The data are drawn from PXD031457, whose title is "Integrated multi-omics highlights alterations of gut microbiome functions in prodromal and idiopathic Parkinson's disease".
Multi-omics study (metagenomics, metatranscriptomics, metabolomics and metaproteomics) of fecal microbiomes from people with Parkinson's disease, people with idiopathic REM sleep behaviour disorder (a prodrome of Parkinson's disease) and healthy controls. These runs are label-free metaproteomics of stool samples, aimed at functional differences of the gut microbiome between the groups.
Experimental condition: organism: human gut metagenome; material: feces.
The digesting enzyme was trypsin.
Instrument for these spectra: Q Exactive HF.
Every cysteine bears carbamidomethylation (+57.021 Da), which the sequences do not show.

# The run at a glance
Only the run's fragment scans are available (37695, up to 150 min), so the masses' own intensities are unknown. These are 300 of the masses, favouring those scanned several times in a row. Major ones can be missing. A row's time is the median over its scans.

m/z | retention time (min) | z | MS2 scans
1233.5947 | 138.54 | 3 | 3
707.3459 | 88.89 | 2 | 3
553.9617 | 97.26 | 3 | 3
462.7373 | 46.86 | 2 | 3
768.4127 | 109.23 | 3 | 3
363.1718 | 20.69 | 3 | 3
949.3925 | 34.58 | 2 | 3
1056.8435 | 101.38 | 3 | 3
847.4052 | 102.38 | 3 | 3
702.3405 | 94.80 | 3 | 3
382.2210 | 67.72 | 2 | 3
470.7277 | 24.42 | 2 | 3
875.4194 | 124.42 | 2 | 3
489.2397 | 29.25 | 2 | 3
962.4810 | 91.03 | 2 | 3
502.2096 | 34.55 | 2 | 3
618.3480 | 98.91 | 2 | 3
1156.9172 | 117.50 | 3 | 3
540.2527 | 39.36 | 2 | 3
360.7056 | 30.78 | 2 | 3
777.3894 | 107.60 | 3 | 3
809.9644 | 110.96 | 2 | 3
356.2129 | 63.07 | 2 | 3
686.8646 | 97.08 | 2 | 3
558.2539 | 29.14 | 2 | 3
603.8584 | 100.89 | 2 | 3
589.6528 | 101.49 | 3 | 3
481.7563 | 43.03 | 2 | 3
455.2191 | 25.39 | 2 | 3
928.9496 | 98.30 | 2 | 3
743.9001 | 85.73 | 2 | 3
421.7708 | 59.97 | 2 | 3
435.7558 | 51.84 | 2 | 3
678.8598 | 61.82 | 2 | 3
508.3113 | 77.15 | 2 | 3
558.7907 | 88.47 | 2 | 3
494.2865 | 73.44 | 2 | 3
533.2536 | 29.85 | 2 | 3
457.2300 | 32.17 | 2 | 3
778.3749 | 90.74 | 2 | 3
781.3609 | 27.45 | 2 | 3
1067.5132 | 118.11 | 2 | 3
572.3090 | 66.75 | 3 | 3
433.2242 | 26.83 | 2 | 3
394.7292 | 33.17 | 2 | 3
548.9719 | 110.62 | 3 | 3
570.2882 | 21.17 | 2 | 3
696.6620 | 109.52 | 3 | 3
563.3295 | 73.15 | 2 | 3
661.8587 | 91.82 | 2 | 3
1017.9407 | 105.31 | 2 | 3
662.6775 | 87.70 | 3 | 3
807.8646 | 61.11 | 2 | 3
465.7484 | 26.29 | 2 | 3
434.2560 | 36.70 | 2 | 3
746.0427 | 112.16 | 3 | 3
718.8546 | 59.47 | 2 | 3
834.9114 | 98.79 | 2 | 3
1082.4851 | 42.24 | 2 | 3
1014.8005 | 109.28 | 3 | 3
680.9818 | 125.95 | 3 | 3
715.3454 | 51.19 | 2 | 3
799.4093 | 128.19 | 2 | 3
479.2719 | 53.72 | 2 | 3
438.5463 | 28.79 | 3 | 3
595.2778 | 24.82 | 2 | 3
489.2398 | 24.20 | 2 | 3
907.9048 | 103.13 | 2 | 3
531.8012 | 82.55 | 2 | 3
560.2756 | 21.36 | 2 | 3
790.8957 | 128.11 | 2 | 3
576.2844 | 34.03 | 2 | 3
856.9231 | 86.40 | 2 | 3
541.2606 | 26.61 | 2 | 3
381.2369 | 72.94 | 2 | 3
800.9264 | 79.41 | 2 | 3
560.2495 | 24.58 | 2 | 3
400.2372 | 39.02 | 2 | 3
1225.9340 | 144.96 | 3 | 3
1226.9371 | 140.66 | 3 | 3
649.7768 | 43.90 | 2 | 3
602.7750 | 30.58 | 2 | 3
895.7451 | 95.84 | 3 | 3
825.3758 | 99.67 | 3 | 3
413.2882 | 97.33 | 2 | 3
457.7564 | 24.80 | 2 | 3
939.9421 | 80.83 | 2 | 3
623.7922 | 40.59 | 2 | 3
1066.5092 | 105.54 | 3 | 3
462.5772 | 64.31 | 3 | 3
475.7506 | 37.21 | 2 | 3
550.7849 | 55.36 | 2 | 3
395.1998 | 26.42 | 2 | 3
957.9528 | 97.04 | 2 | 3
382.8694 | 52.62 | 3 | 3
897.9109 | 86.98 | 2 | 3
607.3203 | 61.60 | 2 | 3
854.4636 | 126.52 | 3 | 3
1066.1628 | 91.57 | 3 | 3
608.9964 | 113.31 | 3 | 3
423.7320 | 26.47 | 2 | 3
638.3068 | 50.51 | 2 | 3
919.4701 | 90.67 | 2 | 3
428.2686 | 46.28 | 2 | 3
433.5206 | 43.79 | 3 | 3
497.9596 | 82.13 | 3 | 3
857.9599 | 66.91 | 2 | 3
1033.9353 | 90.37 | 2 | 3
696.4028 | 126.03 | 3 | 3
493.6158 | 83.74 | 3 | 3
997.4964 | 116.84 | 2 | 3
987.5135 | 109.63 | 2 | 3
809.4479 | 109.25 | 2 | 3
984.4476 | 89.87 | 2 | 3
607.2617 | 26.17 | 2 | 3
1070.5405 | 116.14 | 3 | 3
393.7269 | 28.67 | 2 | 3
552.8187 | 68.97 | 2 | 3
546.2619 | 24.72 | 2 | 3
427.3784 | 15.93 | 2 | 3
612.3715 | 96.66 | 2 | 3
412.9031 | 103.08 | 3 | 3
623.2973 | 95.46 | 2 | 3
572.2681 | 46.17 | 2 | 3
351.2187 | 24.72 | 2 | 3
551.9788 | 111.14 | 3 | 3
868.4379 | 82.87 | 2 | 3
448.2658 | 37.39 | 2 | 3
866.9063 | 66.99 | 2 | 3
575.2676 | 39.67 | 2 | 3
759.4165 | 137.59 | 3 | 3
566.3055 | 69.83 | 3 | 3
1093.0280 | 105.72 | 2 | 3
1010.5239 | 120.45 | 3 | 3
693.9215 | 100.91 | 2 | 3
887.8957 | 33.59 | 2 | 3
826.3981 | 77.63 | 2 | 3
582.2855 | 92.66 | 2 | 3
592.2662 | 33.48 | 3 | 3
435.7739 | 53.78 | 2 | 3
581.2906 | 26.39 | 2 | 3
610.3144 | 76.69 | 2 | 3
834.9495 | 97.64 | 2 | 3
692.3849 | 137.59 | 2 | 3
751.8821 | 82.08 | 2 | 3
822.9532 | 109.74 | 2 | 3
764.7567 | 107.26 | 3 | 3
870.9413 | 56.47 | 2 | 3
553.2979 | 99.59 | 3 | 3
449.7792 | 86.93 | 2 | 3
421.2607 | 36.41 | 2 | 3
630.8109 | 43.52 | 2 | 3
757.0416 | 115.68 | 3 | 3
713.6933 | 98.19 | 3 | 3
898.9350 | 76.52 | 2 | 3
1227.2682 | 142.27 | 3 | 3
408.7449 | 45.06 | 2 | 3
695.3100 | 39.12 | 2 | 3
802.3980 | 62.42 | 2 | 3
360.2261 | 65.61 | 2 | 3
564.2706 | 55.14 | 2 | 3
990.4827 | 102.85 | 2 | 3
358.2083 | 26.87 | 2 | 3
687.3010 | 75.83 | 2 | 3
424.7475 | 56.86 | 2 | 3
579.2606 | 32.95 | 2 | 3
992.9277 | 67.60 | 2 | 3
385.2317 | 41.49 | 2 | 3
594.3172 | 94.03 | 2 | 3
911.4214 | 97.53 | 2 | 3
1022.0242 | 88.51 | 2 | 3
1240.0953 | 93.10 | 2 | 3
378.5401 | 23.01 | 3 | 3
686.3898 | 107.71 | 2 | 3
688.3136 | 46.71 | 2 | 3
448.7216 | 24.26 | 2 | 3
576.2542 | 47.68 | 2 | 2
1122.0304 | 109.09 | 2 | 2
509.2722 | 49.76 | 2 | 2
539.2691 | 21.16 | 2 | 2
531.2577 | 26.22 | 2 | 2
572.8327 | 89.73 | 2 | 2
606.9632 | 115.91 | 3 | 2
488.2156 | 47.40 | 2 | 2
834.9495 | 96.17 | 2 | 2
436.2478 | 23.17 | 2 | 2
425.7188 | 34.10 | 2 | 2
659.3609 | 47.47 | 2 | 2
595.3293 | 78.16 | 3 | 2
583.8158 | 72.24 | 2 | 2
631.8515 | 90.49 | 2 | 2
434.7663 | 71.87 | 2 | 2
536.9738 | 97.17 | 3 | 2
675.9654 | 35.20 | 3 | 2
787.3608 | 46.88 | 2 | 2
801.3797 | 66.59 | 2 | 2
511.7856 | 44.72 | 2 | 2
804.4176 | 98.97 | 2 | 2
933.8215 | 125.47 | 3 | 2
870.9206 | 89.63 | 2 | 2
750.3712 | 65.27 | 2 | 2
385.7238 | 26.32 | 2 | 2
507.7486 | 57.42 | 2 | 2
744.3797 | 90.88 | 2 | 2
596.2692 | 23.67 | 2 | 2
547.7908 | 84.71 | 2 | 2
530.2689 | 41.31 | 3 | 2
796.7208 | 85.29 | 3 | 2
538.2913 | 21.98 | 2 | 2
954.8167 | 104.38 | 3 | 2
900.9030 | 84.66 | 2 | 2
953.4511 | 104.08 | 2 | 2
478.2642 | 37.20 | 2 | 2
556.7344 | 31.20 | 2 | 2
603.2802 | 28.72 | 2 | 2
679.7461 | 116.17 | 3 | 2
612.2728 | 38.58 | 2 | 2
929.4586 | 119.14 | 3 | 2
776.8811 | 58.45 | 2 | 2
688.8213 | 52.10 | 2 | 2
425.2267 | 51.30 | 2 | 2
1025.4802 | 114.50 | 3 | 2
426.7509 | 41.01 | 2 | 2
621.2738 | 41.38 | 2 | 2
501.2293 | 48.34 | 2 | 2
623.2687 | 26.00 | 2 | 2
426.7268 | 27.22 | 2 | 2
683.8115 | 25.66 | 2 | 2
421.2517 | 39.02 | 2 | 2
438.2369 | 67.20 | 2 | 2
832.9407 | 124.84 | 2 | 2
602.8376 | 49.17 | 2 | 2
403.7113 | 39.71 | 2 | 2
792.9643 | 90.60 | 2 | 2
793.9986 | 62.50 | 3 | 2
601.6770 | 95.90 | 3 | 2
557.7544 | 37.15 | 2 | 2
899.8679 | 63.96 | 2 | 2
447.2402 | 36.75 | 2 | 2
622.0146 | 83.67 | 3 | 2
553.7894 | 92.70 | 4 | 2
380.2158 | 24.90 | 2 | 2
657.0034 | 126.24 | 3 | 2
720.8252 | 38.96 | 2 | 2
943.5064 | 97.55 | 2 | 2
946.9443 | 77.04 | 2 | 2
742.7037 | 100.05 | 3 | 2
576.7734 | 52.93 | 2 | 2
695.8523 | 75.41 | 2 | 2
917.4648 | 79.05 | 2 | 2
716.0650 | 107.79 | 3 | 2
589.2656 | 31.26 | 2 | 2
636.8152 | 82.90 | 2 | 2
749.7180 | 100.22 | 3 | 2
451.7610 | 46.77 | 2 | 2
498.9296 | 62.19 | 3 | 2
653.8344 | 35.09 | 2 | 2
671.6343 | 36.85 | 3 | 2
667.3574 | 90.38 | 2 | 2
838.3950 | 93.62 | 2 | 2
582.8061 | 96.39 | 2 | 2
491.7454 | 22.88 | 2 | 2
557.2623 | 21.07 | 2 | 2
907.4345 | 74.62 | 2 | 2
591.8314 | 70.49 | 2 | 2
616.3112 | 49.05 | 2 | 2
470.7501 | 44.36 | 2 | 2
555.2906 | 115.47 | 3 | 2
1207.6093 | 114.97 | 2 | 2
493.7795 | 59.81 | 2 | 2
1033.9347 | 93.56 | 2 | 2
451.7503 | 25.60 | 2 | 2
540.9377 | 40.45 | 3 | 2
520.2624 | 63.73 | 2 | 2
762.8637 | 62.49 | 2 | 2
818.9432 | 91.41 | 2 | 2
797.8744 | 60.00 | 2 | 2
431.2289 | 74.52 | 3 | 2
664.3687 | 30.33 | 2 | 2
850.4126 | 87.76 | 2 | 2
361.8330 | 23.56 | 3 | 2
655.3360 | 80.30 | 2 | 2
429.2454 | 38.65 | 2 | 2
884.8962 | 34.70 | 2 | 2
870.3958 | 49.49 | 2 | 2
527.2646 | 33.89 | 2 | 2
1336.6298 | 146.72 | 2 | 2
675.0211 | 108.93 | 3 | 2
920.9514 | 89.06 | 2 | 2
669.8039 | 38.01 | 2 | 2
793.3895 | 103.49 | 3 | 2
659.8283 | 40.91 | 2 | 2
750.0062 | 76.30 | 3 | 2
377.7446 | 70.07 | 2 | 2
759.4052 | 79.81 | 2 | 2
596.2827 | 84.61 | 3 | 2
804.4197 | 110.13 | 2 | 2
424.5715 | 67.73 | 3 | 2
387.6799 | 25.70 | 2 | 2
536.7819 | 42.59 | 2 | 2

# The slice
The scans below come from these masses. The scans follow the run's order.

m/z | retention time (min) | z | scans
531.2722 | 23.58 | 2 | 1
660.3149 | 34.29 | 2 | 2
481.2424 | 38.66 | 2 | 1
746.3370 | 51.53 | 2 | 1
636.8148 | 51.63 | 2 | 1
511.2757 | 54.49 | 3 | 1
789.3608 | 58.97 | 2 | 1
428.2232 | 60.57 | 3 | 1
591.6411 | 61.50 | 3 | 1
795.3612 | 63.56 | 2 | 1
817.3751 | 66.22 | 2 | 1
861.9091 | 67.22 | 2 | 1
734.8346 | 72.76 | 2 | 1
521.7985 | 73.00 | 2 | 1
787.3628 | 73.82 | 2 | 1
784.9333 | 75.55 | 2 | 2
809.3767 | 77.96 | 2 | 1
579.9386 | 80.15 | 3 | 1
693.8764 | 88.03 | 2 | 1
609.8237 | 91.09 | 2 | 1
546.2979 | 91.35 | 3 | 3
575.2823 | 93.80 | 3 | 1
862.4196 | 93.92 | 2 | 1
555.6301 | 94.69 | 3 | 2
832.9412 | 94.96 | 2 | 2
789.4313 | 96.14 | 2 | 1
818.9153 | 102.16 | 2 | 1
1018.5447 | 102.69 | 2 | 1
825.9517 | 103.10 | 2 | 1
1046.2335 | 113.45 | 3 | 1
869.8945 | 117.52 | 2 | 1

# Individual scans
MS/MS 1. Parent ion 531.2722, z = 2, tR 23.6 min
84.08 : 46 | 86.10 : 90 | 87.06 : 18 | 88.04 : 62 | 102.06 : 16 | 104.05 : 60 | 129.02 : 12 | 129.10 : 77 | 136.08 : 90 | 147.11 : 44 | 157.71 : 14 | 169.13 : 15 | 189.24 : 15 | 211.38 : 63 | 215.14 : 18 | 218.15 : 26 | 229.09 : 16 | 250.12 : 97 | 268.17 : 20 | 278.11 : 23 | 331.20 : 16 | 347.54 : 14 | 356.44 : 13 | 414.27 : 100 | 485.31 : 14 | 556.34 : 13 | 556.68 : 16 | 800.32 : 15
Putative peptide: NYNNAAPVAK
Assignment confidence: 95%
Explained peaks: 147.11: y(1) | 218.15: y(2) | 414.27: y(4) | 485.31: y(5) | 556.34: y(6) | 278.11: b(2) | 129.10: y(1)-H2O | 87.06: a(1) | 250.12: a(2) | 229.09: internal-NN | 268.17: internal-APV | 84.08: imm(K-NH3) | 136.08: imm(Y)

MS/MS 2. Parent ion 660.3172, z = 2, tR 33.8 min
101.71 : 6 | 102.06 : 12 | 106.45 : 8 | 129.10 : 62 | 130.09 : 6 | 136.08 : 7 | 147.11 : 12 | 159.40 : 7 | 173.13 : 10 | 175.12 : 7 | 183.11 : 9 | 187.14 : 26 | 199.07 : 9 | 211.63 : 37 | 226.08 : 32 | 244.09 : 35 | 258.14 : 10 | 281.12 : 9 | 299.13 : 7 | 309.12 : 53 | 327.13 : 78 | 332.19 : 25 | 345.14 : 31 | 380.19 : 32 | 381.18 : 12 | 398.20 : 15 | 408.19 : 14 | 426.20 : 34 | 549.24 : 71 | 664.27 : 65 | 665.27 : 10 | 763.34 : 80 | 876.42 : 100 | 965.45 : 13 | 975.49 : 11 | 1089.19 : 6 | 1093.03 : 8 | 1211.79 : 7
Putative peptide: ENTVIVDGCGQK
Assignment confidence: 99%
Explained peaks: 147.11: y(1) | 332.19: y(3) | 549.24: y(5) | 664.27: y(6) | 763.34: y(7) | 876.42: y(8) | 975.49: y(9) | 244.09: b(2) | 345.14: b(3) | 129.10: y(1)-H2O | 130.09: y(1)-NH3 | 258.14: y(2)-NH3 | 226.08: b(2)-H2O | 327.13: b(3)-H2O | 426.20: b(4)-H2O | 102.06: a(1)

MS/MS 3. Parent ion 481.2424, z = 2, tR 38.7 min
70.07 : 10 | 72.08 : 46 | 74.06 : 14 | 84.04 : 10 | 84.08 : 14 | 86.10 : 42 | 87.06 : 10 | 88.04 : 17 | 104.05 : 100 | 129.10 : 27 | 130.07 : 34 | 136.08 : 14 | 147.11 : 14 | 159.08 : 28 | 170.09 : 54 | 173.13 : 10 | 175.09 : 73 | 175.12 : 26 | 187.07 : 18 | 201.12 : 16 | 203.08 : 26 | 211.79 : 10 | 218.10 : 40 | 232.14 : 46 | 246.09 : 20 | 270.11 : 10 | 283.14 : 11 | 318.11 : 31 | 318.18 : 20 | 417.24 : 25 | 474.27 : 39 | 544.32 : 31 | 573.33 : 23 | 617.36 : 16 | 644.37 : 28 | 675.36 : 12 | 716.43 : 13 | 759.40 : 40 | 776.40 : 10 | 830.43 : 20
Putative peptide: MADAVIEGR
Assignment confidence: 99%
Explained peaks: 175.12: y(1) | 232.14: y(2) | 474.27: y(4) | 573.33: y(5) | 644.37: y(6) | 759.40: y(7) | 830.43: y(8) | 203.08: b(2) | 318.11: b(3) | 175.09: a(2) | 159.08: internal-AD-CO | 187.07: internal-AD | 72.08: imm(V) | 84.04: imm(E-H2O) | 86.10: imm(L/I) | 88.04: imm(D) | 104.05: imm(M)

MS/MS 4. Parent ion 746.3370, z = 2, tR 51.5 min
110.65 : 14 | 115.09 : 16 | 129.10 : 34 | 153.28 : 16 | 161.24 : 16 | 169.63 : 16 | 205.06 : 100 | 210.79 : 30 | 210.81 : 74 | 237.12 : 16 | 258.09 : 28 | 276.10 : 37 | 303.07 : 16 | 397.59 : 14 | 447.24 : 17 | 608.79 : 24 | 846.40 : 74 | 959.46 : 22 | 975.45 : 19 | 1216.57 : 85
Putative peptide: M[Oxidation]GAPCIGINDSGGAR
Assignment confidence: 90%
Explained peaks: 846.40: y(9) | 1216.57: y(12) | 608.79: y(12)²⁺ | 205.06: b(2) | 276.10: b(3) | 258.09: b(3)-H2O

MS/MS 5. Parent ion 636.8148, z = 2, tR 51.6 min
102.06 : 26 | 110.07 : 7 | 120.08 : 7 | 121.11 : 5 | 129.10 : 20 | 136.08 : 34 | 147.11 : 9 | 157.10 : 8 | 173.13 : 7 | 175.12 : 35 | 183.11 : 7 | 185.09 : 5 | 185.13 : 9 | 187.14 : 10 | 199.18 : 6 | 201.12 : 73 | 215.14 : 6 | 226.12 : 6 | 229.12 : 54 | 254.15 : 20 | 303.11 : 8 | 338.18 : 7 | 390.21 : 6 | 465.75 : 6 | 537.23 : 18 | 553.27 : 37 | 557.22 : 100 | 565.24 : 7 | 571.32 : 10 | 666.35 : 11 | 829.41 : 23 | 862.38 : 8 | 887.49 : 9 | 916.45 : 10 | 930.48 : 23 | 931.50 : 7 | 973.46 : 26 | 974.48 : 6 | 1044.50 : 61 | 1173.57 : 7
Putative peptide: VEAGSYIYNTR
Assignment confidence: 99%
Explained peaks: 175.12: y(1) | 390.21: y(3) | 553.27: y(4) | 666.35: y(5) | 829.41: y(6) | 916.45: y(7) | 973.46: y(8) | 1044.50: y(9) | 1173.57: y(10) | 229.12: b(2) | 201.12: a(2) | 102.06: imm(E) | 136.08: imm(Y)

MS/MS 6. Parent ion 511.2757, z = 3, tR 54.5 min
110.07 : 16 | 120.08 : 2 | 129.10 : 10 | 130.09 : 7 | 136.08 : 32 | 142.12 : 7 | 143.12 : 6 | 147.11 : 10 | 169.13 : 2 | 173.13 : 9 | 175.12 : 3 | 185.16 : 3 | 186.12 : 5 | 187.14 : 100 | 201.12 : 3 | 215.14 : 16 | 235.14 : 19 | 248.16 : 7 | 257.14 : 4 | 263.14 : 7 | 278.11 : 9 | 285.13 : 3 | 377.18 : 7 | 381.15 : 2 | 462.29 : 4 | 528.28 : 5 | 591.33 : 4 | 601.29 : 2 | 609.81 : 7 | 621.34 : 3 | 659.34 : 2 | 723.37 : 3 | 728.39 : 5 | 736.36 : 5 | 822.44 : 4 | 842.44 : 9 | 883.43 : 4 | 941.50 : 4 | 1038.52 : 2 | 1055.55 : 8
Putative peptide: TIVYNVNHETLTK
Assignment confidence: 99%
Explained peaks: 147.11: y(1) | 248.16: y(2) | 462.29: y(4) | 591.33: y(5) | 728.39: y(6) | 842.44: y(7) | 1055.55: y(9) | 528.28: y(9)²⁺ | 609.81: y(10)²⁺ | 659.34: y(11)²⁺ | 215.14: b(2) | 129.10: y(1)-H2O | 130.09: y(1)-NH3 | 1038.52: y(9)-NH3 | 601.29: y(10)-NH3²⁺ | 187.14: a(2) | 235.14: internal-VY-CO | 263.14: internal-VY | 278.11: internal-YN | 377.18: internal-VYN | 381.15: internal-NHE | 110.07: imm(H) | 136.08: imm(Y)

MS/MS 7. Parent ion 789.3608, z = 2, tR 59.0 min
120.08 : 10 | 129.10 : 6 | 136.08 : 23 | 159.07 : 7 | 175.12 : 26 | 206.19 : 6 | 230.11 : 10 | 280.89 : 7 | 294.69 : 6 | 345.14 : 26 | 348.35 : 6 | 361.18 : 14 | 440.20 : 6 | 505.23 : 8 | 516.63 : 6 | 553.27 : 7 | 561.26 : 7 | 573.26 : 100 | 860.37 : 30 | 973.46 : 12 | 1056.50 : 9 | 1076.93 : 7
Putative peptide: TGADLM[Oxidation]LATDPDADR
Assignment confidence: 99%
Explained peaks: 175.12: y(1) | 361.18: y(3) | 573.26: y(5) | 860.37: y(8) | 973.46: y(9) | 159.07: b(2) | 230.11: b(3) | 345.14: b(4) | 1056.50: y(10)-CH4SO | 440.20: b(5)-H2O

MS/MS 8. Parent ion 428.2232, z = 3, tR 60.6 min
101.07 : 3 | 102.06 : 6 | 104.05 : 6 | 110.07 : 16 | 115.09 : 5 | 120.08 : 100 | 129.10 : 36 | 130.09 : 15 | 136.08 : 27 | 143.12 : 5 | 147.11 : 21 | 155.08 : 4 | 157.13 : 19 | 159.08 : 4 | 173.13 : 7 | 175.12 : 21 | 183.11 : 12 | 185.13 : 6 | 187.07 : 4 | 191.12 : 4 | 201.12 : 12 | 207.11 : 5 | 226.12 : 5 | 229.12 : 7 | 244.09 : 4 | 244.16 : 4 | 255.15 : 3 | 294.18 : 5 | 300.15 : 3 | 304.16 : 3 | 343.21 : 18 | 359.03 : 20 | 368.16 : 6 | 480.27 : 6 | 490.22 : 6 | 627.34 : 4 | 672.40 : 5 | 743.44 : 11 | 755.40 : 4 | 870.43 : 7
Putative peptide: LDAIDQFHPAR
Assignment confidence: 99%
Explained peaks: 175.12: y(1) | 343.21: y(3) | 480.27: y(4) | 627.34: y(5) | 755.40: y(6) | 870.43: y(7) | 229.12: b(2) | 300.15: b(3) | 201.12: a(2) | 157.13: internal-AI-CO | 159.08: internal-DA-CO | 185.13: internal-AI | 187.07: internal-DA | 244.09: internal-DQ | 101.07: imm(Q) | 110.07: imm(H) | 120.08: imm(F)

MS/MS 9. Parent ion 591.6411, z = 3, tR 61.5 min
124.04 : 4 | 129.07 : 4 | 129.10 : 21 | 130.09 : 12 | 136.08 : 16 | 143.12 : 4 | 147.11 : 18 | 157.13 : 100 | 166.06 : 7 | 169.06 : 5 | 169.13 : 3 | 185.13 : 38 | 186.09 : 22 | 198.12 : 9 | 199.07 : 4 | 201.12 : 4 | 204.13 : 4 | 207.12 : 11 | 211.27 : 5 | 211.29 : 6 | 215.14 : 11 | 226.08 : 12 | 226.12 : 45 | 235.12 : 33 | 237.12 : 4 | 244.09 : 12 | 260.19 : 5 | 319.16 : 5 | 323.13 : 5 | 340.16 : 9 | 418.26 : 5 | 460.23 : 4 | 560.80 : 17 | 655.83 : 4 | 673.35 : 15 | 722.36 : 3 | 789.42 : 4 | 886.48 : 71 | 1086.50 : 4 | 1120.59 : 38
Putative peptide: ALENPQPHPGWQGTLK
Assignment confidence: 99%
Explained peaks: 147.11: y(1) | 260.19: y(2) | 418.26: y(4) | 789.42: y(7) | 886.48: y(8) | 1120.59: y(10) | 560.80: y(10)²⁺ | 673.35: y(12)²⁺ | 185.13: b(2) | 129.10: y(1)-H2O | 130.09: y(1)-NH3 | 201.12: y(4)-NH3²⁺ | 157.13: a(2) | 186.09: internal-QG | 198.12: internal-PQ-CO | 207.12: internal-PH-CO | 215.14: internal-TL | 226.08: internal-EN-H2O | 226.12: internal-PQ | 235.12: internal-PH | 244.09: internal-EN | 340.16: internal-NPQ | 460.23: internal-PQPH

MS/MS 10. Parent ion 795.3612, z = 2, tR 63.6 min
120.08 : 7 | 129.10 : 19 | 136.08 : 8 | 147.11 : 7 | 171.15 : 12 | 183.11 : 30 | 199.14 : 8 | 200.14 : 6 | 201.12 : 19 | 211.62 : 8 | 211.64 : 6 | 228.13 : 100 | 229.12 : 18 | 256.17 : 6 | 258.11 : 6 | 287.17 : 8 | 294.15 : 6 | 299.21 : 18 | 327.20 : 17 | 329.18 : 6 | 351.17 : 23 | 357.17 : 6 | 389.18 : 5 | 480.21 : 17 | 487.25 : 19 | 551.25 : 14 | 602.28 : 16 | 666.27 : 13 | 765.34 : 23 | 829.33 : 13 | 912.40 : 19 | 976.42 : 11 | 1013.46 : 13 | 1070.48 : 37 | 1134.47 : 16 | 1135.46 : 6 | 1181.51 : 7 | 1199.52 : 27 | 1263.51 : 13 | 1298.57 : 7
Putative peptide: AGVVEGTFYDAEGM[Oxidation]K
Assignment confidence: 99%
Explained peaks: 147.11: y(1) | 294.15: y(2) | 351.17: y(3) | 480.21: y(4) | 551.25: y(5) | 666.27: y(6) | 829.33: y(7) | 976.42: y(8) | 1134.47: y(10) | 1263.51: y(11) | 228.13: b(3) | 327.20: b(4) | 129.10: y(1)-H2O | 287.17: y(3)-CH4SO | 487.25: y(5)-CH4SO | 602.28: y(6)-CH4SO | 765.34: y(7)-CH4SO | 912.40: y(8)-CH4SO | 1013.46: y(9)-CH4SO | 1070.48: y(10)-CH4SO | 1199.52: y(11)-CH4SO | 200.14: a(3) | 299.21: a(4) | 171.15: internal-VV-CO | 199.14: internal-VV | 201.12: internal-VE-CO | 229.12: internal-VE | 256.17: internal-GVV | 258.11: internal-AEG | 120.08: imm(F) | 136.08: imm(Y)

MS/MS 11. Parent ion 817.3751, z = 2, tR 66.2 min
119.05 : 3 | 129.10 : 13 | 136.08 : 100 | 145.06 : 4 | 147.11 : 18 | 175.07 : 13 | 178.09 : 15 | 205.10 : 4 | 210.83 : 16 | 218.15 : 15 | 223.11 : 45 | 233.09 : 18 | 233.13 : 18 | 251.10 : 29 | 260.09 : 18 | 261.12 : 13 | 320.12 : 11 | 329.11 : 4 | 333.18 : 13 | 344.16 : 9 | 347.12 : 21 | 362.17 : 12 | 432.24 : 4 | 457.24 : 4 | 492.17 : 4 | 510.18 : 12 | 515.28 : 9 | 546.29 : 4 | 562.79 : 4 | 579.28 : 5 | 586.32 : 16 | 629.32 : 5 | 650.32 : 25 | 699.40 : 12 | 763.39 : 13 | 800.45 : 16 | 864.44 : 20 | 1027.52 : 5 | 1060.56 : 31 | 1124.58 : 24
Putative peptide: YSSGDPYTLAM[Oxidation]VDAK
Assignment confidence: 99%
Explained peaks: 147.11: y(1) | 218.15: y(2) | 333.18: y(3) | 432.24: y(4) | 579.28: y(5) | 650.32: y(6) | 763.39: y(7) | 864.44: y(8) | 1027.52: y(9) | 1124.58: y(10) | 562.79: y(10)²⁺ | 251.10: b(2) | 510.18: b(5) | 129.10: y(1)-H2O | 515.28: y(5)-CH4SO | 586.32: y(6)-CH4SO | 699.40: y(7)-CH4SO | 800.45: y(8)-CH4SO | 1060.56: y(10)-CH4SO | 233.09: b(2)-H2O | 320.12: b(3)-H2O | 492.17: b(5)-H2O | 223.11: a(2) | 145.06: internal-SG | 175.07: internal-SS | 233.13: internal-PY-CO | 260.09: internal-SGD | 261.12: internal-PY | 344.16: internal-PYT-H2O | 347.12: internal-SSGD | 362.17: internal-PYT | 546.29: internal-PYTLA | 136.08: imm(Y)

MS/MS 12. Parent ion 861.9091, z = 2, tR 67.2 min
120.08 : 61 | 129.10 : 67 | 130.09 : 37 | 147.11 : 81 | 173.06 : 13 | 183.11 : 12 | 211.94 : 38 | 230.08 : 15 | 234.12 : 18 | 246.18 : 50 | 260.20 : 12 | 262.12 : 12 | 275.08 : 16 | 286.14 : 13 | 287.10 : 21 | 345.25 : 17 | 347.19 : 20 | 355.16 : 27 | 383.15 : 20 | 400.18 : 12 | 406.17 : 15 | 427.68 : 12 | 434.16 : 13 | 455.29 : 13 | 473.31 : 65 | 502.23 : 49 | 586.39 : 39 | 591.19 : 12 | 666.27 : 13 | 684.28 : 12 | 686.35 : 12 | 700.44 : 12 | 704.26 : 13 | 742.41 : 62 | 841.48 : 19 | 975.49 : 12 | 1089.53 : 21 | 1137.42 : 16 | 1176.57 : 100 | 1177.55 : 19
Putative peptide: IGDNFSNDCNIQVVK
Assignment confidence: 99%
Explained peaks: 147.11: y(1) | 246.18: y(2) | 345.25: y(3) | 473.31: y(4) | 586.39: y(5) | 700.44: y(6) | 975.49: y(8) | 1089.53: y(9) | 1176.57: y(10) | 286.14: b(3) | 400.18: b(4) | 1137.42: b(10) | 129.10: y(1)-H2O | 130.09: y(1)-NH3 | 455.29: y(4)-H2O | 383.15: b(4)-NH3 | 173.06: internal-GD | 230.08: internal-DN | 234.12: internal-NF-CO | 262.12: internal-NF | 275.08: internal-CN | 287.10: internal-GDN | 434.16: internal-GDNF | 120.08: imm(F)

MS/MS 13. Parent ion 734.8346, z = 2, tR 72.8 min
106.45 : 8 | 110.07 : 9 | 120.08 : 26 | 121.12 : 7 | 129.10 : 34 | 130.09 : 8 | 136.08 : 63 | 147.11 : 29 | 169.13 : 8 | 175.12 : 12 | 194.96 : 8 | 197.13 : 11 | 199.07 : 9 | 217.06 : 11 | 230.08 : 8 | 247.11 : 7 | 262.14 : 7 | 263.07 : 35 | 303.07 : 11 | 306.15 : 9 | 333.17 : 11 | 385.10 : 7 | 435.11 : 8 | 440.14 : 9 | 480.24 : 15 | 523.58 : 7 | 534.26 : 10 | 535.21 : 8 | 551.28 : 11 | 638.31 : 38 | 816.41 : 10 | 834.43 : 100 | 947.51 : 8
Putative peptide: M[Oxidation]DGDSLPVSAFADK
Assignment confidence: 99%
Explained peaks: 147.11: y(1) | 262.14: y(2) | 333.17: y(3) | 480.24: y(4) | 551.28: y(5) | 638.31: y(6) | 834.43: y(8) | 947.51: y(9) | 263.07: b(2) | 435.11: b(4) | 129.10: y(1)-H2O | 130.09: y(1)-NH3 | 534.26: y(5)-NH3 | 199.07: b(2)-CH4SO | 169.13: internal-PV-CO | 197.13: internal-PV | 120.08: imm(F)

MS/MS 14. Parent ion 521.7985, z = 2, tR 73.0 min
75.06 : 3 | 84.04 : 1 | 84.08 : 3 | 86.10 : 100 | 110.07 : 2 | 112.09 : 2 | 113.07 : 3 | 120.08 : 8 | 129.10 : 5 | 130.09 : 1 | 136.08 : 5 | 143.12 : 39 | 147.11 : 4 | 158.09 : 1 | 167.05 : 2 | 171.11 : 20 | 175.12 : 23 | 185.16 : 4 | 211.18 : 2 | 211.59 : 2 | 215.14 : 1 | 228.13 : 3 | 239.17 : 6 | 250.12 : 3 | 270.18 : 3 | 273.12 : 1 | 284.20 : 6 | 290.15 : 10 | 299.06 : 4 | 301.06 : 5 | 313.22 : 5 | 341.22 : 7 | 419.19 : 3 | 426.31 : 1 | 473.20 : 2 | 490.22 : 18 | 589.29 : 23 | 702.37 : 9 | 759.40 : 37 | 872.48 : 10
Putative peptide: GIIGLVAEDR
Assignment confidence: 99%
Explained peaks: 175.12: y(1) | 290.15: y(2) | 419.19: y(3) | 490.22: y(4) | 589.29: y(5) | 702.37: y(6) | 759.40: y(7) | 872.48: y(8) | 171.11: b(2) | 284.20: b(3) | 341.22: b(4) | 158.09: y(1)-NH3 | 273.12: y(2)-NH3 | 473.20: y(4)-NH3 | 143.12: a(2) | 313.22: a(4) | 270.18: internal-GLV | 84.04: imm(E-H2O) | 86.10: imm(L/I) | 112.09: imm(R-NH3)

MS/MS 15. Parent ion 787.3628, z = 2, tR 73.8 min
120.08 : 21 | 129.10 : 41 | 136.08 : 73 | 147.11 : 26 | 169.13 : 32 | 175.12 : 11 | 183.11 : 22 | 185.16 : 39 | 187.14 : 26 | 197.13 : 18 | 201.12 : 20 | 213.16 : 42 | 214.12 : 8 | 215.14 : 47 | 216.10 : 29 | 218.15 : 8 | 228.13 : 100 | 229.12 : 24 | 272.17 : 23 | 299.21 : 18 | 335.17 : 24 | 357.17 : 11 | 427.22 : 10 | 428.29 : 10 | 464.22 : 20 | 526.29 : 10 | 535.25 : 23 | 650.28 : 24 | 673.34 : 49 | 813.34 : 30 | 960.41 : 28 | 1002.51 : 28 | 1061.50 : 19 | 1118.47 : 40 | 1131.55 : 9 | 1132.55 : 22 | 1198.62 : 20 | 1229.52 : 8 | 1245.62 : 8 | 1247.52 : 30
Against scan 10, the neutral mass is about 16.00 Da lighter. The peaks in common include that scan's b(3) and y(1). Moved by the same mass: that scan's y(3) to 335.17, y(4) to 464.22, y(5) to 535.25, y(6) to 650.28, y(7) to 813.34.
Putative peptide: AGVVEGTFYDAEGMK
Assignment confidence: 99%
Explained peaks: 147.11: y(1) | 335.17: y(3) | 464.22: y(4) | 535.25: y(5) | 650.28: y(6) | 813.34: y(7) | 960.41: y(8) | 1118.47: y(10) | 1247.52: y(11) | 228.13: b(3) | 129.10: y(1)-H2O | 1229.52: y(11)-H2O | 201.12: internal-VE-CO | 229.12: internal-VE | 120.08: imm(F) | 136.08: imm(Y)

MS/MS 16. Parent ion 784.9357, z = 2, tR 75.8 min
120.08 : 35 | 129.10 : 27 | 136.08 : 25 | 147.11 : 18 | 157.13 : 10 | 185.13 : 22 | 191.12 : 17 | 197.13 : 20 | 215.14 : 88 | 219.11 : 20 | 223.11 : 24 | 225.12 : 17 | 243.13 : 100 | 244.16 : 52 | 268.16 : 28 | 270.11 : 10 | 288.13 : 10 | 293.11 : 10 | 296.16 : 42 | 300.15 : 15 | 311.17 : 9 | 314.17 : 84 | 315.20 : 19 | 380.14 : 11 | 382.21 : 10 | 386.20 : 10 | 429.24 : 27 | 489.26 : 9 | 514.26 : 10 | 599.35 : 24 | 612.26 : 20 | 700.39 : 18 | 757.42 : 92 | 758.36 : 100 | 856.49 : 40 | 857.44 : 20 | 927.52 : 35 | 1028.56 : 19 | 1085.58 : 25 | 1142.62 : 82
Putative peptide: ELALGGTAVGTGLNAPK
Assignment confidence: 99%
Explained peaks: 147.11: y(1) | 244.16: y(2) | 315.20: y(3) | 429.24: y(4) | 599.35: y(6) | 700.39: y(7) | 757.42: y(8) | 856.49: y(9) | 927.52: y(10) | 1028.56: y(11) | 1085.58: y(12) | 1142.62: y(13) | 243.13: b(2) | 314.17: b(3) | 129.10: y(1)-H2O | 225.12: b(2)-H2O | 296.16: b(3)-H2O | 215.14: a(2) | 157.13: internal-LA-CO | 185.13: internal-LA | 386.20: internal-TGLN

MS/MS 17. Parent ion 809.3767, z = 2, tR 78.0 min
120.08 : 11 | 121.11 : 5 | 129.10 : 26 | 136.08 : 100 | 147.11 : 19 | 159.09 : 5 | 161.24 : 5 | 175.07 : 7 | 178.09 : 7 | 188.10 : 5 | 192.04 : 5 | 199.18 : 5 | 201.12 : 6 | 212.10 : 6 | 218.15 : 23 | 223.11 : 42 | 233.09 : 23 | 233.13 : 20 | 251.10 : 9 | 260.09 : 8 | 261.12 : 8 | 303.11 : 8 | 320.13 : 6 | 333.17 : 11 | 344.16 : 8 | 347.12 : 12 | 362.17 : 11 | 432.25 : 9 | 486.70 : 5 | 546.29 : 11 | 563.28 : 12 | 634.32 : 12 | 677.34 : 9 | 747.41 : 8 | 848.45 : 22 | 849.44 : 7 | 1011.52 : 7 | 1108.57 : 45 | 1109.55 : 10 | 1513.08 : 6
Relative to scan 11, the neutral mass is about 16.00 Da lighter. Recurring here: that scan's b(2), y(1), y(2), y(3) and y(4). Moved by the same mass: that scan's y(5) to 563.28, y(6) to 634.32, y(7) to 747.41, y(8) to 848.45, y(9) to 1011.52.
Putative peptide: YSSGDPYTLAMVDAK
Assignment confidence: 99%
Explained peaks: 147.11: y(1) | 218.15: y(2) | 333.17: y(3) | 432.25: y(4) | 563.28: y(5) | 634.32: y(6) | 747.41: y(7) | 848.45: y(8) | 1011.52: y(9) | 1108.57: y(10) | 251.10: b(2) | 129.10: y(1)-H2O | 201.12: y(2)-NH3 | 233.09: b(2)-H2O | 320.13: b(3)-H2O | 223.11: a(2) | 175.07: internal-SS | 233.13: internal-PY-CO | 260.09: internal-SGD | 261.12: internal-PY | 344.16: internal-PYT-H2O | 347.12: internal-SSGD | 362.17: internal-PYT | 546.29: internal-PYTLA | 677.34: internal-PYTLAM | 136.08: imm(Y)

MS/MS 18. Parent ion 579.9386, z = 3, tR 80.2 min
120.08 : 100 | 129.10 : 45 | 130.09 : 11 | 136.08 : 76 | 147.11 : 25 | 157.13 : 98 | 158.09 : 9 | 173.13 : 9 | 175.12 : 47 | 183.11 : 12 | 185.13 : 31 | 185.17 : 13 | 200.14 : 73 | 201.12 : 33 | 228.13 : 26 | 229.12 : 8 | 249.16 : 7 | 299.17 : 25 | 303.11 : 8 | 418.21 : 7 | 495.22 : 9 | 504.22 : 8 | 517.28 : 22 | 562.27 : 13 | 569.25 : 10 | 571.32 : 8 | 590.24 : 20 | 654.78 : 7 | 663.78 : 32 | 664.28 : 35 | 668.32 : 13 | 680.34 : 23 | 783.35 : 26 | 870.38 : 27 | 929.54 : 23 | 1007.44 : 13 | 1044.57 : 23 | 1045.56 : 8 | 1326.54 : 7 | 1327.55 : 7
Putative peptide: ALNIFGDHSDVYACR
Assignment confidence: 99%
Explained peaks: 175.12: y(1) | 569.25: y(4) | 668.32: y(5) | 783.35: y(6) | 870.38: y(7) | 1007.44: y(8) | 504.22: y(8)²⁺ | 590.24: y(10)²⁺ | 1326.54: y(11) | 663.78: y(11)²⁺ | 185.13: b(2) | 299.17: b(3) | 158.09: y(1)-NH3 | 495.22: y(8)-H2O²⁺ | 654.78: y(11)-H2O²⁺ | 157.13: a(2) | 200.14: internal-LN-CO | 228.13: internal-LN | 120.08: imm(F) | 136.08: imm(Y) | 664.28: y(11)²⁺ M+1 | 1327.55: y(11) M+1

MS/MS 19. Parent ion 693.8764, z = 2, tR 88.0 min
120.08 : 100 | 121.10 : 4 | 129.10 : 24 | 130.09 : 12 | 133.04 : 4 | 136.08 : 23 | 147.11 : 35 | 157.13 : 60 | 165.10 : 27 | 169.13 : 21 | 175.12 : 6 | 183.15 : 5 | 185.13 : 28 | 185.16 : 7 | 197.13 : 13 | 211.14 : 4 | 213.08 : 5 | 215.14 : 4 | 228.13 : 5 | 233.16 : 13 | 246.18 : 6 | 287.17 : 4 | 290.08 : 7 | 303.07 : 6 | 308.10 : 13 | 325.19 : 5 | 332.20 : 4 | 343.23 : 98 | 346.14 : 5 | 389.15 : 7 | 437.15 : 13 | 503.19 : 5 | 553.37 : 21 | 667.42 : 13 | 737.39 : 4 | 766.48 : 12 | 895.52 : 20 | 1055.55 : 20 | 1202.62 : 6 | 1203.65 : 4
Putative peptide: ALFCEVNPIPVK
Assignment confidence: 99%
Explained peaks: 147.11: y(1) | 246.18: y(2) | 343.23: y(3) | 553.37: y(5) | 667.42: y(6) | 766.48: y(7) | 895.52: y(8) | 1055.55: y(9) | 1202.62: y(10) | 185.13: b(2) | 332.20: b(3) | 129.10: y(1)-H2O | 130.09: y(1)-NH3 | 157.13: a(2) | 169.13: internal-PV-CO | 183.15: internal-PI-CO | 197.13: internal-PV | 211.14: internal-PI | 290.08: internal-CE | 308.10: internal-FC | 325.19: internal-NPI | 389.15: internal-CEV | 437.15: internal-FCE | 503.19: internal-CEVN | 120.08: imm(F) | 133.04: imm(C(cam))

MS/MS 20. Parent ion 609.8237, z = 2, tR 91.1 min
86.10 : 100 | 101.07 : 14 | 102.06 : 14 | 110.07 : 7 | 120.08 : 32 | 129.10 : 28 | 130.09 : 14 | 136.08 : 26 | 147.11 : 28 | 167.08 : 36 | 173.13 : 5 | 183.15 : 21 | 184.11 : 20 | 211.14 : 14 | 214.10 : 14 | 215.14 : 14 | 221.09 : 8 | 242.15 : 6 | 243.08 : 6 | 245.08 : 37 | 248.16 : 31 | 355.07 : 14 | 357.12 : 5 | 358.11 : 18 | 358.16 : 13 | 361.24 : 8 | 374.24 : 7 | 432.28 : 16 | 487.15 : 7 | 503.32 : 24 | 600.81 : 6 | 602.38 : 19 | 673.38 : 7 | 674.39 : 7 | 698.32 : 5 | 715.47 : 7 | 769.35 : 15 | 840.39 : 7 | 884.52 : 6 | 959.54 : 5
Putative peptide: QMDELVAALTK
Assignment confidence: 99%
Explained peaks: 147.11: y(1) | 248.16: y(2) | 361.24: y(3) | 432.28: y(4) | 503.32: y(5) | 602.38: y(6) | 715.47: y(7) | 959.54: y(9) | 129.10: y(1)-H2O | 130.09: y(1)-NH3 | 243.08: b(2)-NH3 | 357.12: b(3)-H2O | 358.11: b(3)-NH3 | 487.15: b(4)-NH3 | 698.32: b(6)-H2O | 769.35: b(7)-H2O | 840.39: b(8)-H2O | 101.07: a(1) | 600.81: prec-H2O²⁺ | 215.14: internal-LT | 242.15: internal-VAA | 245.08: internal-DE | 358.16: internal-DEL | 86.10: imm(L/I) | 102.06: imm(E)

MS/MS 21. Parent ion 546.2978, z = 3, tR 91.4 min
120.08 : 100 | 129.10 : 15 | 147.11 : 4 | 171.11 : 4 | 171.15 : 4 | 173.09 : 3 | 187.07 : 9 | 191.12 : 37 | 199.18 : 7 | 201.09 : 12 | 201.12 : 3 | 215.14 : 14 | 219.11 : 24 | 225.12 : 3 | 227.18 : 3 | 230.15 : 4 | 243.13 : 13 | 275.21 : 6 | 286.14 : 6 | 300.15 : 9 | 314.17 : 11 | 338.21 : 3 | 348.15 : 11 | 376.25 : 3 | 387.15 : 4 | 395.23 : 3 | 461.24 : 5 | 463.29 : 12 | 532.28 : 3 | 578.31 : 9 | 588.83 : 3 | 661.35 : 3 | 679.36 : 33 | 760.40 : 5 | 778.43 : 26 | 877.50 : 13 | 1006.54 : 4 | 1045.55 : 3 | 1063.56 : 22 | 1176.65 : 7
Putative peptide: FAELLGEVVTDSTKK
Assignment confidence: 99%
Explained peaks: 147.11: y(1) | 275.21: y(2) | 376.25: y(3) | 463.29: y(4) | 578.31: y(5) | 679.36: y(6) | 778.43: y(7) | 877.50: y(8) | 1006.54: y(9) | 1063.56: y(10) | 532.28: y(10)²⁺ | 1176.65: y(11) | 588.83: y(11)²⁺ | 219.11: b(2) | 348.15: b(3) | 461.24: b(4) | 129.10: y(1)-H2O | 661.35: y(6)-H2O | 1045.55: y(10)-H2O | 191.12: a(2) | 171.11: internal-LG | 173.09: internal-AE-CO | 187.07: internal-GE | 199.18: internal-LL-CO | 201.09: internal-AE | 201.12: internal-VT | 215.14: internal-EL-CO | 225.12: internal-EL-H2O | 227.18: internal-LL | 230.15: internal-TK | 243.13: internal-EL | 286.14: internal-GEV | 300.15: internal-LGE | 314.17: internal-AEL | 120.08: imm(F)

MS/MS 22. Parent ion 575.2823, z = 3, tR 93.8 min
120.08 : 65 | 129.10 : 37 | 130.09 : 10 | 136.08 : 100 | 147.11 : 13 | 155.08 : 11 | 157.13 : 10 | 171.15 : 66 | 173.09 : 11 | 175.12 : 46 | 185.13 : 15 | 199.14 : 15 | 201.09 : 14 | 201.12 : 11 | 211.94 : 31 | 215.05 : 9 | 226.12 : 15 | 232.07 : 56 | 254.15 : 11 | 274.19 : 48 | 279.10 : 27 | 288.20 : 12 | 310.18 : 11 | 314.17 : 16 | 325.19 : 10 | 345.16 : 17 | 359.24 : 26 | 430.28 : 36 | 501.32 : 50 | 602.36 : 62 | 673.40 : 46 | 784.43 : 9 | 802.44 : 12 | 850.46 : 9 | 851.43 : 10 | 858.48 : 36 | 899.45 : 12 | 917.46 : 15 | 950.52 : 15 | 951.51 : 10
Putative peptide: ACIAEVYDEATAAAIR
Assignment confidence: 99%
Explained peaks: 175.12: y(1) | 288.20: y(2) | 359.24: y(3) | 430.28: y(4) | 501.32: y(5) | 602.36: y(6) | 673.40: y(7) | 802.44: y(8) | 917.46: y(9) | 232.07: b(2) | 345.16: b(3) | 784.43: y(8)-H2O | 899.45: y(9)-H2O | 155.08: internal-AT-H2O | 157.13: internal-IA-CO | 173.09: internal-AT | 185.13: internal-IA | 201.09: internal-AE | 279.10: internal-YD | 314.17: internal-IAE | 136.08: imm(Y)

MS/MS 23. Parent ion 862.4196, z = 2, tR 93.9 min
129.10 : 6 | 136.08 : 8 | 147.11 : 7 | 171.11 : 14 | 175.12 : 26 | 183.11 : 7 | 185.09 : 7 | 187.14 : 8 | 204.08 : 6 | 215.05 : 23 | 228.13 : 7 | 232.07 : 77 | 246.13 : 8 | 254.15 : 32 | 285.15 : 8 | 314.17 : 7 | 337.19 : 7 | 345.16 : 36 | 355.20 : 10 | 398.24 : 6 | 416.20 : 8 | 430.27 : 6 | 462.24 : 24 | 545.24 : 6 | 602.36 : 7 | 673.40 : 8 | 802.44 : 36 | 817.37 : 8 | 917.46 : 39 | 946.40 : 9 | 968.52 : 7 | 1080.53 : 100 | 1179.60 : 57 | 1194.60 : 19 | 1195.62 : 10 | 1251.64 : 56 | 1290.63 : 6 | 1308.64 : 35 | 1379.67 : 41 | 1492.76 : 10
The same neutral mass as scan 22, at another charge and at about the same time. Shared peaks include that scan's b(2), b(3), y(1), y(4), y(6), y(7), y(8) and y(9).
Putative peptide: ACIAEVYDEATAAAIR
Assignment confidence: 99%
Explained peaks: 175.12: y(1) | 430.27: y(4) | 602.36: y(6) | 673.40: y(7) | 802.44: y(8) | 917.46: y(9) | 1080.53: y(10) | 1179.60: y(11) | 1308.64: y(12) | 1379.67: y(13) | 1492.76: y(14) | 232.07: b(2) | 345.16: b(3) | 416.20: b(4) | 545.24: b(5) | 1290.63: y(12)-H2O | 204.08: a(2) | 136.08: imm(Y)

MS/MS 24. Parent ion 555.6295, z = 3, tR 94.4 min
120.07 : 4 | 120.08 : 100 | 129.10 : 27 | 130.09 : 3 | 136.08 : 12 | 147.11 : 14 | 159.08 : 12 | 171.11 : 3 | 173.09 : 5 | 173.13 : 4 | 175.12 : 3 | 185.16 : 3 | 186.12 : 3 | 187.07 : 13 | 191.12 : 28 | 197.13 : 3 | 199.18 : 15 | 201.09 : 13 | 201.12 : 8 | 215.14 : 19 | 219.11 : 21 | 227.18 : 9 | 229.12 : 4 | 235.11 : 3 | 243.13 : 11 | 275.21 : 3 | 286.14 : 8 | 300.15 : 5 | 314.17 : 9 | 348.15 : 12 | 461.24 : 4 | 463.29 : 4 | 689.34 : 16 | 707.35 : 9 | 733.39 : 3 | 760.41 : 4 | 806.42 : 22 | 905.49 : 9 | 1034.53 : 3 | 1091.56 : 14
Compared with scan 21, the neutral mass is about 28.00 Da heavier. Shared peaks include scan 21's b(2), b(3), b(4), y(1), y(2) and y(4). Moved by the same mass: that scan's y(6) to 707.35, y(7) to 806.42, y(8) to 905.49, y(9) to 1034.53, y(10) to 1091.56.
Putative peptide: FAELLGEVVT[Formyl]DSTKK
Assignment confidence: 85%
Explained peaks: 147.11: y(1) | 275.21: y(2) | 463.29: y(4) | 707.35: y(6) | 806.42: y(7) | 905.49: y(8) | 1034.53: y(9) | 1091.56: y(10) | 219.11: b(2) | 348.15: b(3) | 461.24: b(4) | 129.10: y(1)-H2O | 130.09: y(1)-NH3 | 689.34: y(6)-H2O | 191.12: a(2) | 159.08: internal-GE-CO | 171.11: internal-LG | 173.09: internal-AE-CO | 187.07: internal-GE | 199.18: internal-LL-CO | 201.09: internal-AE | 201.12: internal-EV-CO | 215.14: internal-EL-CO | 227.18: internal-LL | 229.12: internal-EV | 243.13: internal-EL | 286.14: internal-GEV | 300.15: internal-LGE | 314.17: internal-AEL | 120.08: imm(F)

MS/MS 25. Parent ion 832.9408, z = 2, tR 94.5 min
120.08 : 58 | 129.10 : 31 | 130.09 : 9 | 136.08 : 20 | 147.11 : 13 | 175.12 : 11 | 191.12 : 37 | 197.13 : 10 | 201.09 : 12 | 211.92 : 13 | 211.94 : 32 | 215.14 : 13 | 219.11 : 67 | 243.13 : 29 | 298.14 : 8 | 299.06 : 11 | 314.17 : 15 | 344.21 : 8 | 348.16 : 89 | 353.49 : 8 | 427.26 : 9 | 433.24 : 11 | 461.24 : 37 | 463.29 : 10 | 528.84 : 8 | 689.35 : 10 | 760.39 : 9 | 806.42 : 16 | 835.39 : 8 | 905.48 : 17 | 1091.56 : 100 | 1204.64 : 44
Same neutral mass as scan 24, in a different charge state and at about the same time. The peaks in common include scan 24's b(2), b(3), b(4), y(1), y(4), y(7), y(8) and y(10).
Putative peptide: FAELLGEVVT[Formyl]DSTKK
Assignment confidence: 75%
Competing matches: FAELLGEVVTDS[Formyl]TKK - 5%
The fragments leave the site open.
Explained peaks, assuming the first: 147.11: y(1) | 463.29: y(4) | 806.42: y(7) | 905.48: y(8) | 1091.56: y(10) | 1204.64: y(11) | 219.11: b(2) | 348.16: b(3) | 461.24: b(4) | 760.39: b(7) | 129.10: y(1)-H2O | 130.09: y(1)-NH3 | 689.35: y(6)-H2O | 191.12: a(2) | 433.24: a(4) | 201.09: internal-AE | 215.14: internal-EL-CO | 243.13: internal-EL | 314.17: internal-AEL | 427.26: internal-AELL | 120.08: imm(F)

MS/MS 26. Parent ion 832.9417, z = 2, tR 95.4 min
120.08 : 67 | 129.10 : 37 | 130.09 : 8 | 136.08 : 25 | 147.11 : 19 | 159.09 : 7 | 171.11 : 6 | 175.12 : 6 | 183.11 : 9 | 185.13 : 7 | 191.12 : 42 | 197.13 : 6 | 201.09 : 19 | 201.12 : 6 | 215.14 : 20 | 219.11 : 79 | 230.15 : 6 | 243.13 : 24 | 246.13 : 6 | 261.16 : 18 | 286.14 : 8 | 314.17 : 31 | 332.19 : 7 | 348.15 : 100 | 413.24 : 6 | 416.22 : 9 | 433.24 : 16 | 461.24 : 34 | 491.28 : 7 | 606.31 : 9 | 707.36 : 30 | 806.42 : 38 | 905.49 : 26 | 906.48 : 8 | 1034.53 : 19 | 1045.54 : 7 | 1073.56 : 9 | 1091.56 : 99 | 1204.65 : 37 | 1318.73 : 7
Same neutral mass as scan 24, at another charge. A modification may sit on another residue here, which would move the fragments between the two sites. The peaks in common include scan 24's b(3), b(4), y(1), y(6), y(7), y(8), y(9) and y(10).
Putative peptide: FAELLGEVVTDS[Formyl]TKK
Assignment confidence: 55%
Competing matches: FAELLGEVVTDST[Formyl]KK - 30%
The fragments leave the site open.
Explained peaks, assuming the first: 147.11: y(1) | 491.28: y(4) | 606.31: y(5) | 707.36: y(6) | 806.42: y(7) | 905.49: y(8) | 1034.53: y(9) | 1091.56: y(10) | 1204.65: y(11) | 219.11: b(2) | 348.15: b(3) | 461.24: b(4) | 129.10: y(1)-H2O | 130.09: y(1)-NH3 | 1073.56: y(10)-H2O | 191.12: a(2) | 433.24: a(4) | 171.11: internal-LG | 183.11: internal-VT-H2O | 201.09: internal-AE | 201.12: internal-VT | 215.14: internal-EL-CO | 230.15: internal-TK | 243.13: internal-EL | 286.14: internal-GEV | 314.17: internal-AEL | 413.24: internal-ELLG | 120.08: imm(F)

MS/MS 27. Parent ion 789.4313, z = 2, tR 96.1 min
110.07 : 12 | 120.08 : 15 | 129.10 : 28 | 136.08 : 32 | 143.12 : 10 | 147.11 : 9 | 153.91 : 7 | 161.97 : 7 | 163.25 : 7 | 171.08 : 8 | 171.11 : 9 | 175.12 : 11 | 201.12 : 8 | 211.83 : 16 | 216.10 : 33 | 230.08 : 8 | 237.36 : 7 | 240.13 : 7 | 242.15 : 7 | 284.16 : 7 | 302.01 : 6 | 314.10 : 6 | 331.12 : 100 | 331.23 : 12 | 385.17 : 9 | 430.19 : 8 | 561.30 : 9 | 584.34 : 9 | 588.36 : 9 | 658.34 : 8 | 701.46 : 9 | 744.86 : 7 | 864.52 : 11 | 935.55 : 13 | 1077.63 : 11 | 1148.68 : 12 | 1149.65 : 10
Putative peptide: TNDVAAAAYLGTVIAK
Assignment confidence: 99%
Explained peaks: 147.11: y(1) | 331.23: y(3) | 588.36: y(6) | 701.46: y(7) | 864.52: y(8) | 935.55: y(9) | 1077.63: y(11) | 1148.68: y(12) | 216.10: b(2) | 331.12: b(3) | 430.19: b(4) | 129.10: y(1)-H2O | 201.12: y(2)-NH3 | 314.10: b(3)-NH3 | 143.12: internal-VA-CO | 171.11: internal-VA | 230.08: internal-ND | 242.15: internal-VAA | 136.08: imm(Y)

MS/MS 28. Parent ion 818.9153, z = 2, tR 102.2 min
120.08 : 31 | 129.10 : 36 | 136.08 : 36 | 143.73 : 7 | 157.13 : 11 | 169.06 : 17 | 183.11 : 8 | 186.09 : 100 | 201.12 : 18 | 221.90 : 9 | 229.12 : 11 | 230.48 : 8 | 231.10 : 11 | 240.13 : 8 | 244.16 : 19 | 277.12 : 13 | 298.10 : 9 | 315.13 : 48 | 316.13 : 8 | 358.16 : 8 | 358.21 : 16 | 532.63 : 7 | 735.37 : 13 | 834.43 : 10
Putative peptide: GQEVEFIVTEFNPK
Assignment confidence: 90%
Explained peaks: 244.16: y(2) | 358.21: y(3) | 735.37: y(6) | 834.43: y(7) | 186.09: b(2) | 315.13: b(3) | 129.10: y(1)-H2O | 169.06: b(2)-NH3 | 298.10: b(3)-NH3 | 183.11: internal-VT-H2O | 201.12: internal-VT | 229.12: internal-EV | 231.10: internal-TE | 277.12: internal-EF | 358.16: internal-EVE | 120.08: imm(F)

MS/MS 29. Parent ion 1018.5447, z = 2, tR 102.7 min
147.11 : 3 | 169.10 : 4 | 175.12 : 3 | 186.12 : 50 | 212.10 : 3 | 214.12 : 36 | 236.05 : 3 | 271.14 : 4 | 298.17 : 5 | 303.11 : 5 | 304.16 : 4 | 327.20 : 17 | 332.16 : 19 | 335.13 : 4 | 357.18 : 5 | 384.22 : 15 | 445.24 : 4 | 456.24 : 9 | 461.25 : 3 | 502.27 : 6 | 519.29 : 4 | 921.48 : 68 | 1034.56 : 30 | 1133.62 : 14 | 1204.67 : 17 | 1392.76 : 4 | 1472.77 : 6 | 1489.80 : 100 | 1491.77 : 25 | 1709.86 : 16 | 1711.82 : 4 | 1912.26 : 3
Putative peptide: NVLGYPSTAVLPYSQALSR
Assignment confidence: 99%
Explained peaks: 175.12: y(1) | 921.48: y(8) | 1034.56: y(9) | 1133.62: y(10) | 1204.67: y(11) | 1392.76: y(13) | 1489.80: y(14) | 1709.86: y(16) | 214.12: b(2) | 327.20: b(3) | 384.22: b(4) | 1472.77: y(14)-NH3 | 186.12: a(2) | 357.18: internal-PSTA

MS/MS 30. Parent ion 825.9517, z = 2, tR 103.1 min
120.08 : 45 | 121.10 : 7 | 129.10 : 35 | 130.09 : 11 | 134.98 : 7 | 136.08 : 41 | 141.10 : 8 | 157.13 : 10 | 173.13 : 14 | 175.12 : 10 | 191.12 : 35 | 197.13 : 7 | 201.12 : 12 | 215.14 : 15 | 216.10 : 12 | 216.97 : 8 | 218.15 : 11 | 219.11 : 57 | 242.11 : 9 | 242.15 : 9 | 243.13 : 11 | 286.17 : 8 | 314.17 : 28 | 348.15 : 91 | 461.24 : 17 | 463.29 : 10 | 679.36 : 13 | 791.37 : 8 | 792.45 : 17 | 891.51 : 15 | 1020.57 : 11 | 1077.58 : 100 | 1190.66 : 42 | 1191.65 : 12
Putative peptide: none found

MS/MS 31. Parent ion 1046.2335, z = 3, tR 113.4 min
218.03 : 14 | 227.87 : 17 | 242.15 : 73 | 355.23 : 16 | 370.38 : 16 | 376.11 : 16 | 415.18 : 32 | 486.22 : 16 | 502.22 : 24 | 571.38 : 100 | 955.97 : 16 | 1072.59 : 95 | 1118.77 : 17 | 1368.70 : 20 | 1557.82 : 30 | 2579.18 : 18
Putative peptide: IQLLDGDKVVSEAPLPTTDAPAAFDPTLLK picked at isotope +1
Assignment confidence: 60%
Explained peaks: 571.38: y(5) | 1072.59: y(10) | 1557.82: y(15) | 242.15: b(2) | 355.23: b(3) | 415.18: internal-PTTD | 486.22: internal-PTTDA

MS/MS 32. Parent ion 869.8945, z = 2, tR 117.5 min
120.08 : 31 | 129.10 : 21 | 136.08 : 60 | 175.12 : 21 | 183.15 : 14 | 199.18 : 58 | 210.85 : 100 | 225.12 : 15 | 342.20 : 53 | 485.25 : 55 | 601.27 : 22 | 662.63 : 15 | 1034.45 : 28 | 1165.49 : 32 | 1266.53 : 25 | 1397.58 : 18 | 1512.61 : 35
Putative peptide: LIDMTMSEFADYFR
Assignment confidence: 99%
Explained peaks: 175.12: y(1) | 485.25: y(3) | 1034.45: y(8) | 1165.49: y(9) | 1266.53: y(10) | 1397.58: y(11) | 1512.61: y(12) | 342.20: b(3) | 199.18: a(2) | 120.08: imm(F) | 136.08: imm(Y)

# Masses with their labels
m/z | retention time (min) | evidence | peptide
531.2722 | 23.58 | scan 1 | NYNNAAPVAK
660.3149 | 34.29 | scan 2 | ENTVIVDGCGQK
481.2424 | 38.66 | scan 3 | MADAVIEGR
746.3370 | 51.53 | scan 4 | M[Oxidation]GAPCIGINDSGGAR
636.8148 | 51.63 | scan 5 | VEAGSYIYNTR
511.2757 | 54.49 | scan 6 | TIVYNVNHETLTK
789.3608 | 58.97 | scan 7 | TGADLM[Oxidation]LATDPDADR
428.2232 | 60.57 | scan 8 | LDAIDQFHPAR
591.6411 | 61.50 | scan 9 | ALENPQPHPGWQGTLK
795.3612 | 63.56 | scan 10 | AGVVEGTFYDAEGM[Oxidation]K
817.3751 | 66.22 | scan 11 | YSSGDPYTLAM[Oxidation]VDAK
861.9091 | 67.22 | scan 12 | IGDNFSNDCNIQVVK
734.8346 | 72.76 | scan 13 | M[Oxidation]DGDSLPVSAFADK
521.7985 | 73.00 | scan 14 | GIIGLVAEDR
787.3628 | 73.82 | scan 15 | AGVVEGTFYDAEGMK
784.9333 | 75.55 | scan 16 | ELALGGTAVGTGLNAPK
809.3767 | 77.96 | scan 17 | YSSGDPYTLAMVDAK
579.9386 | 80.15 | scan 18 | ALNIFGDHSDVYACR
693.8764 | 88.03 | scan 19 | ALFCEVNPIPVK
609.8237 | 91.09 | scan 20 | QMDELVAALTK
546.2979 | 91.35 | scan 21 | FAELLGEVVTDSTKK
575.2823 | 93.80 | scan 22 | ACIAEVYDEATAAAIR
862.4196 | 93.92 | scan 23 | ACIAEVYDEATAAAIR
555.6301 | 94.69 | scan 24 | FAELLGEVVT[Formyl]DSTKK
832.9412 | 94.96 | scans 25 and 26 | FAELLGEVVT[Formyl]DSTKK (site uncertain)
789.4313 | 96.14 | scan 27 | TNDVAAAAYLGTVIAK
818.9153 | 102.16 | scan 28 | GQEVEFIVTEFNPK
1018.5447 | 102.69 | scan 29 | NVLGYPSTAVLPYSQALSR
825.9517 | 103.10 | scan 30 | unknown
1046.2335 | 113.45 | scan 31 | IQLLDGDKVVSEAPLPTTDAPAAFDPTLLK picked at isotope +1 (uncertain)
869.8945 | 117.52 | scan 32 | LIDMTMSEFADYFR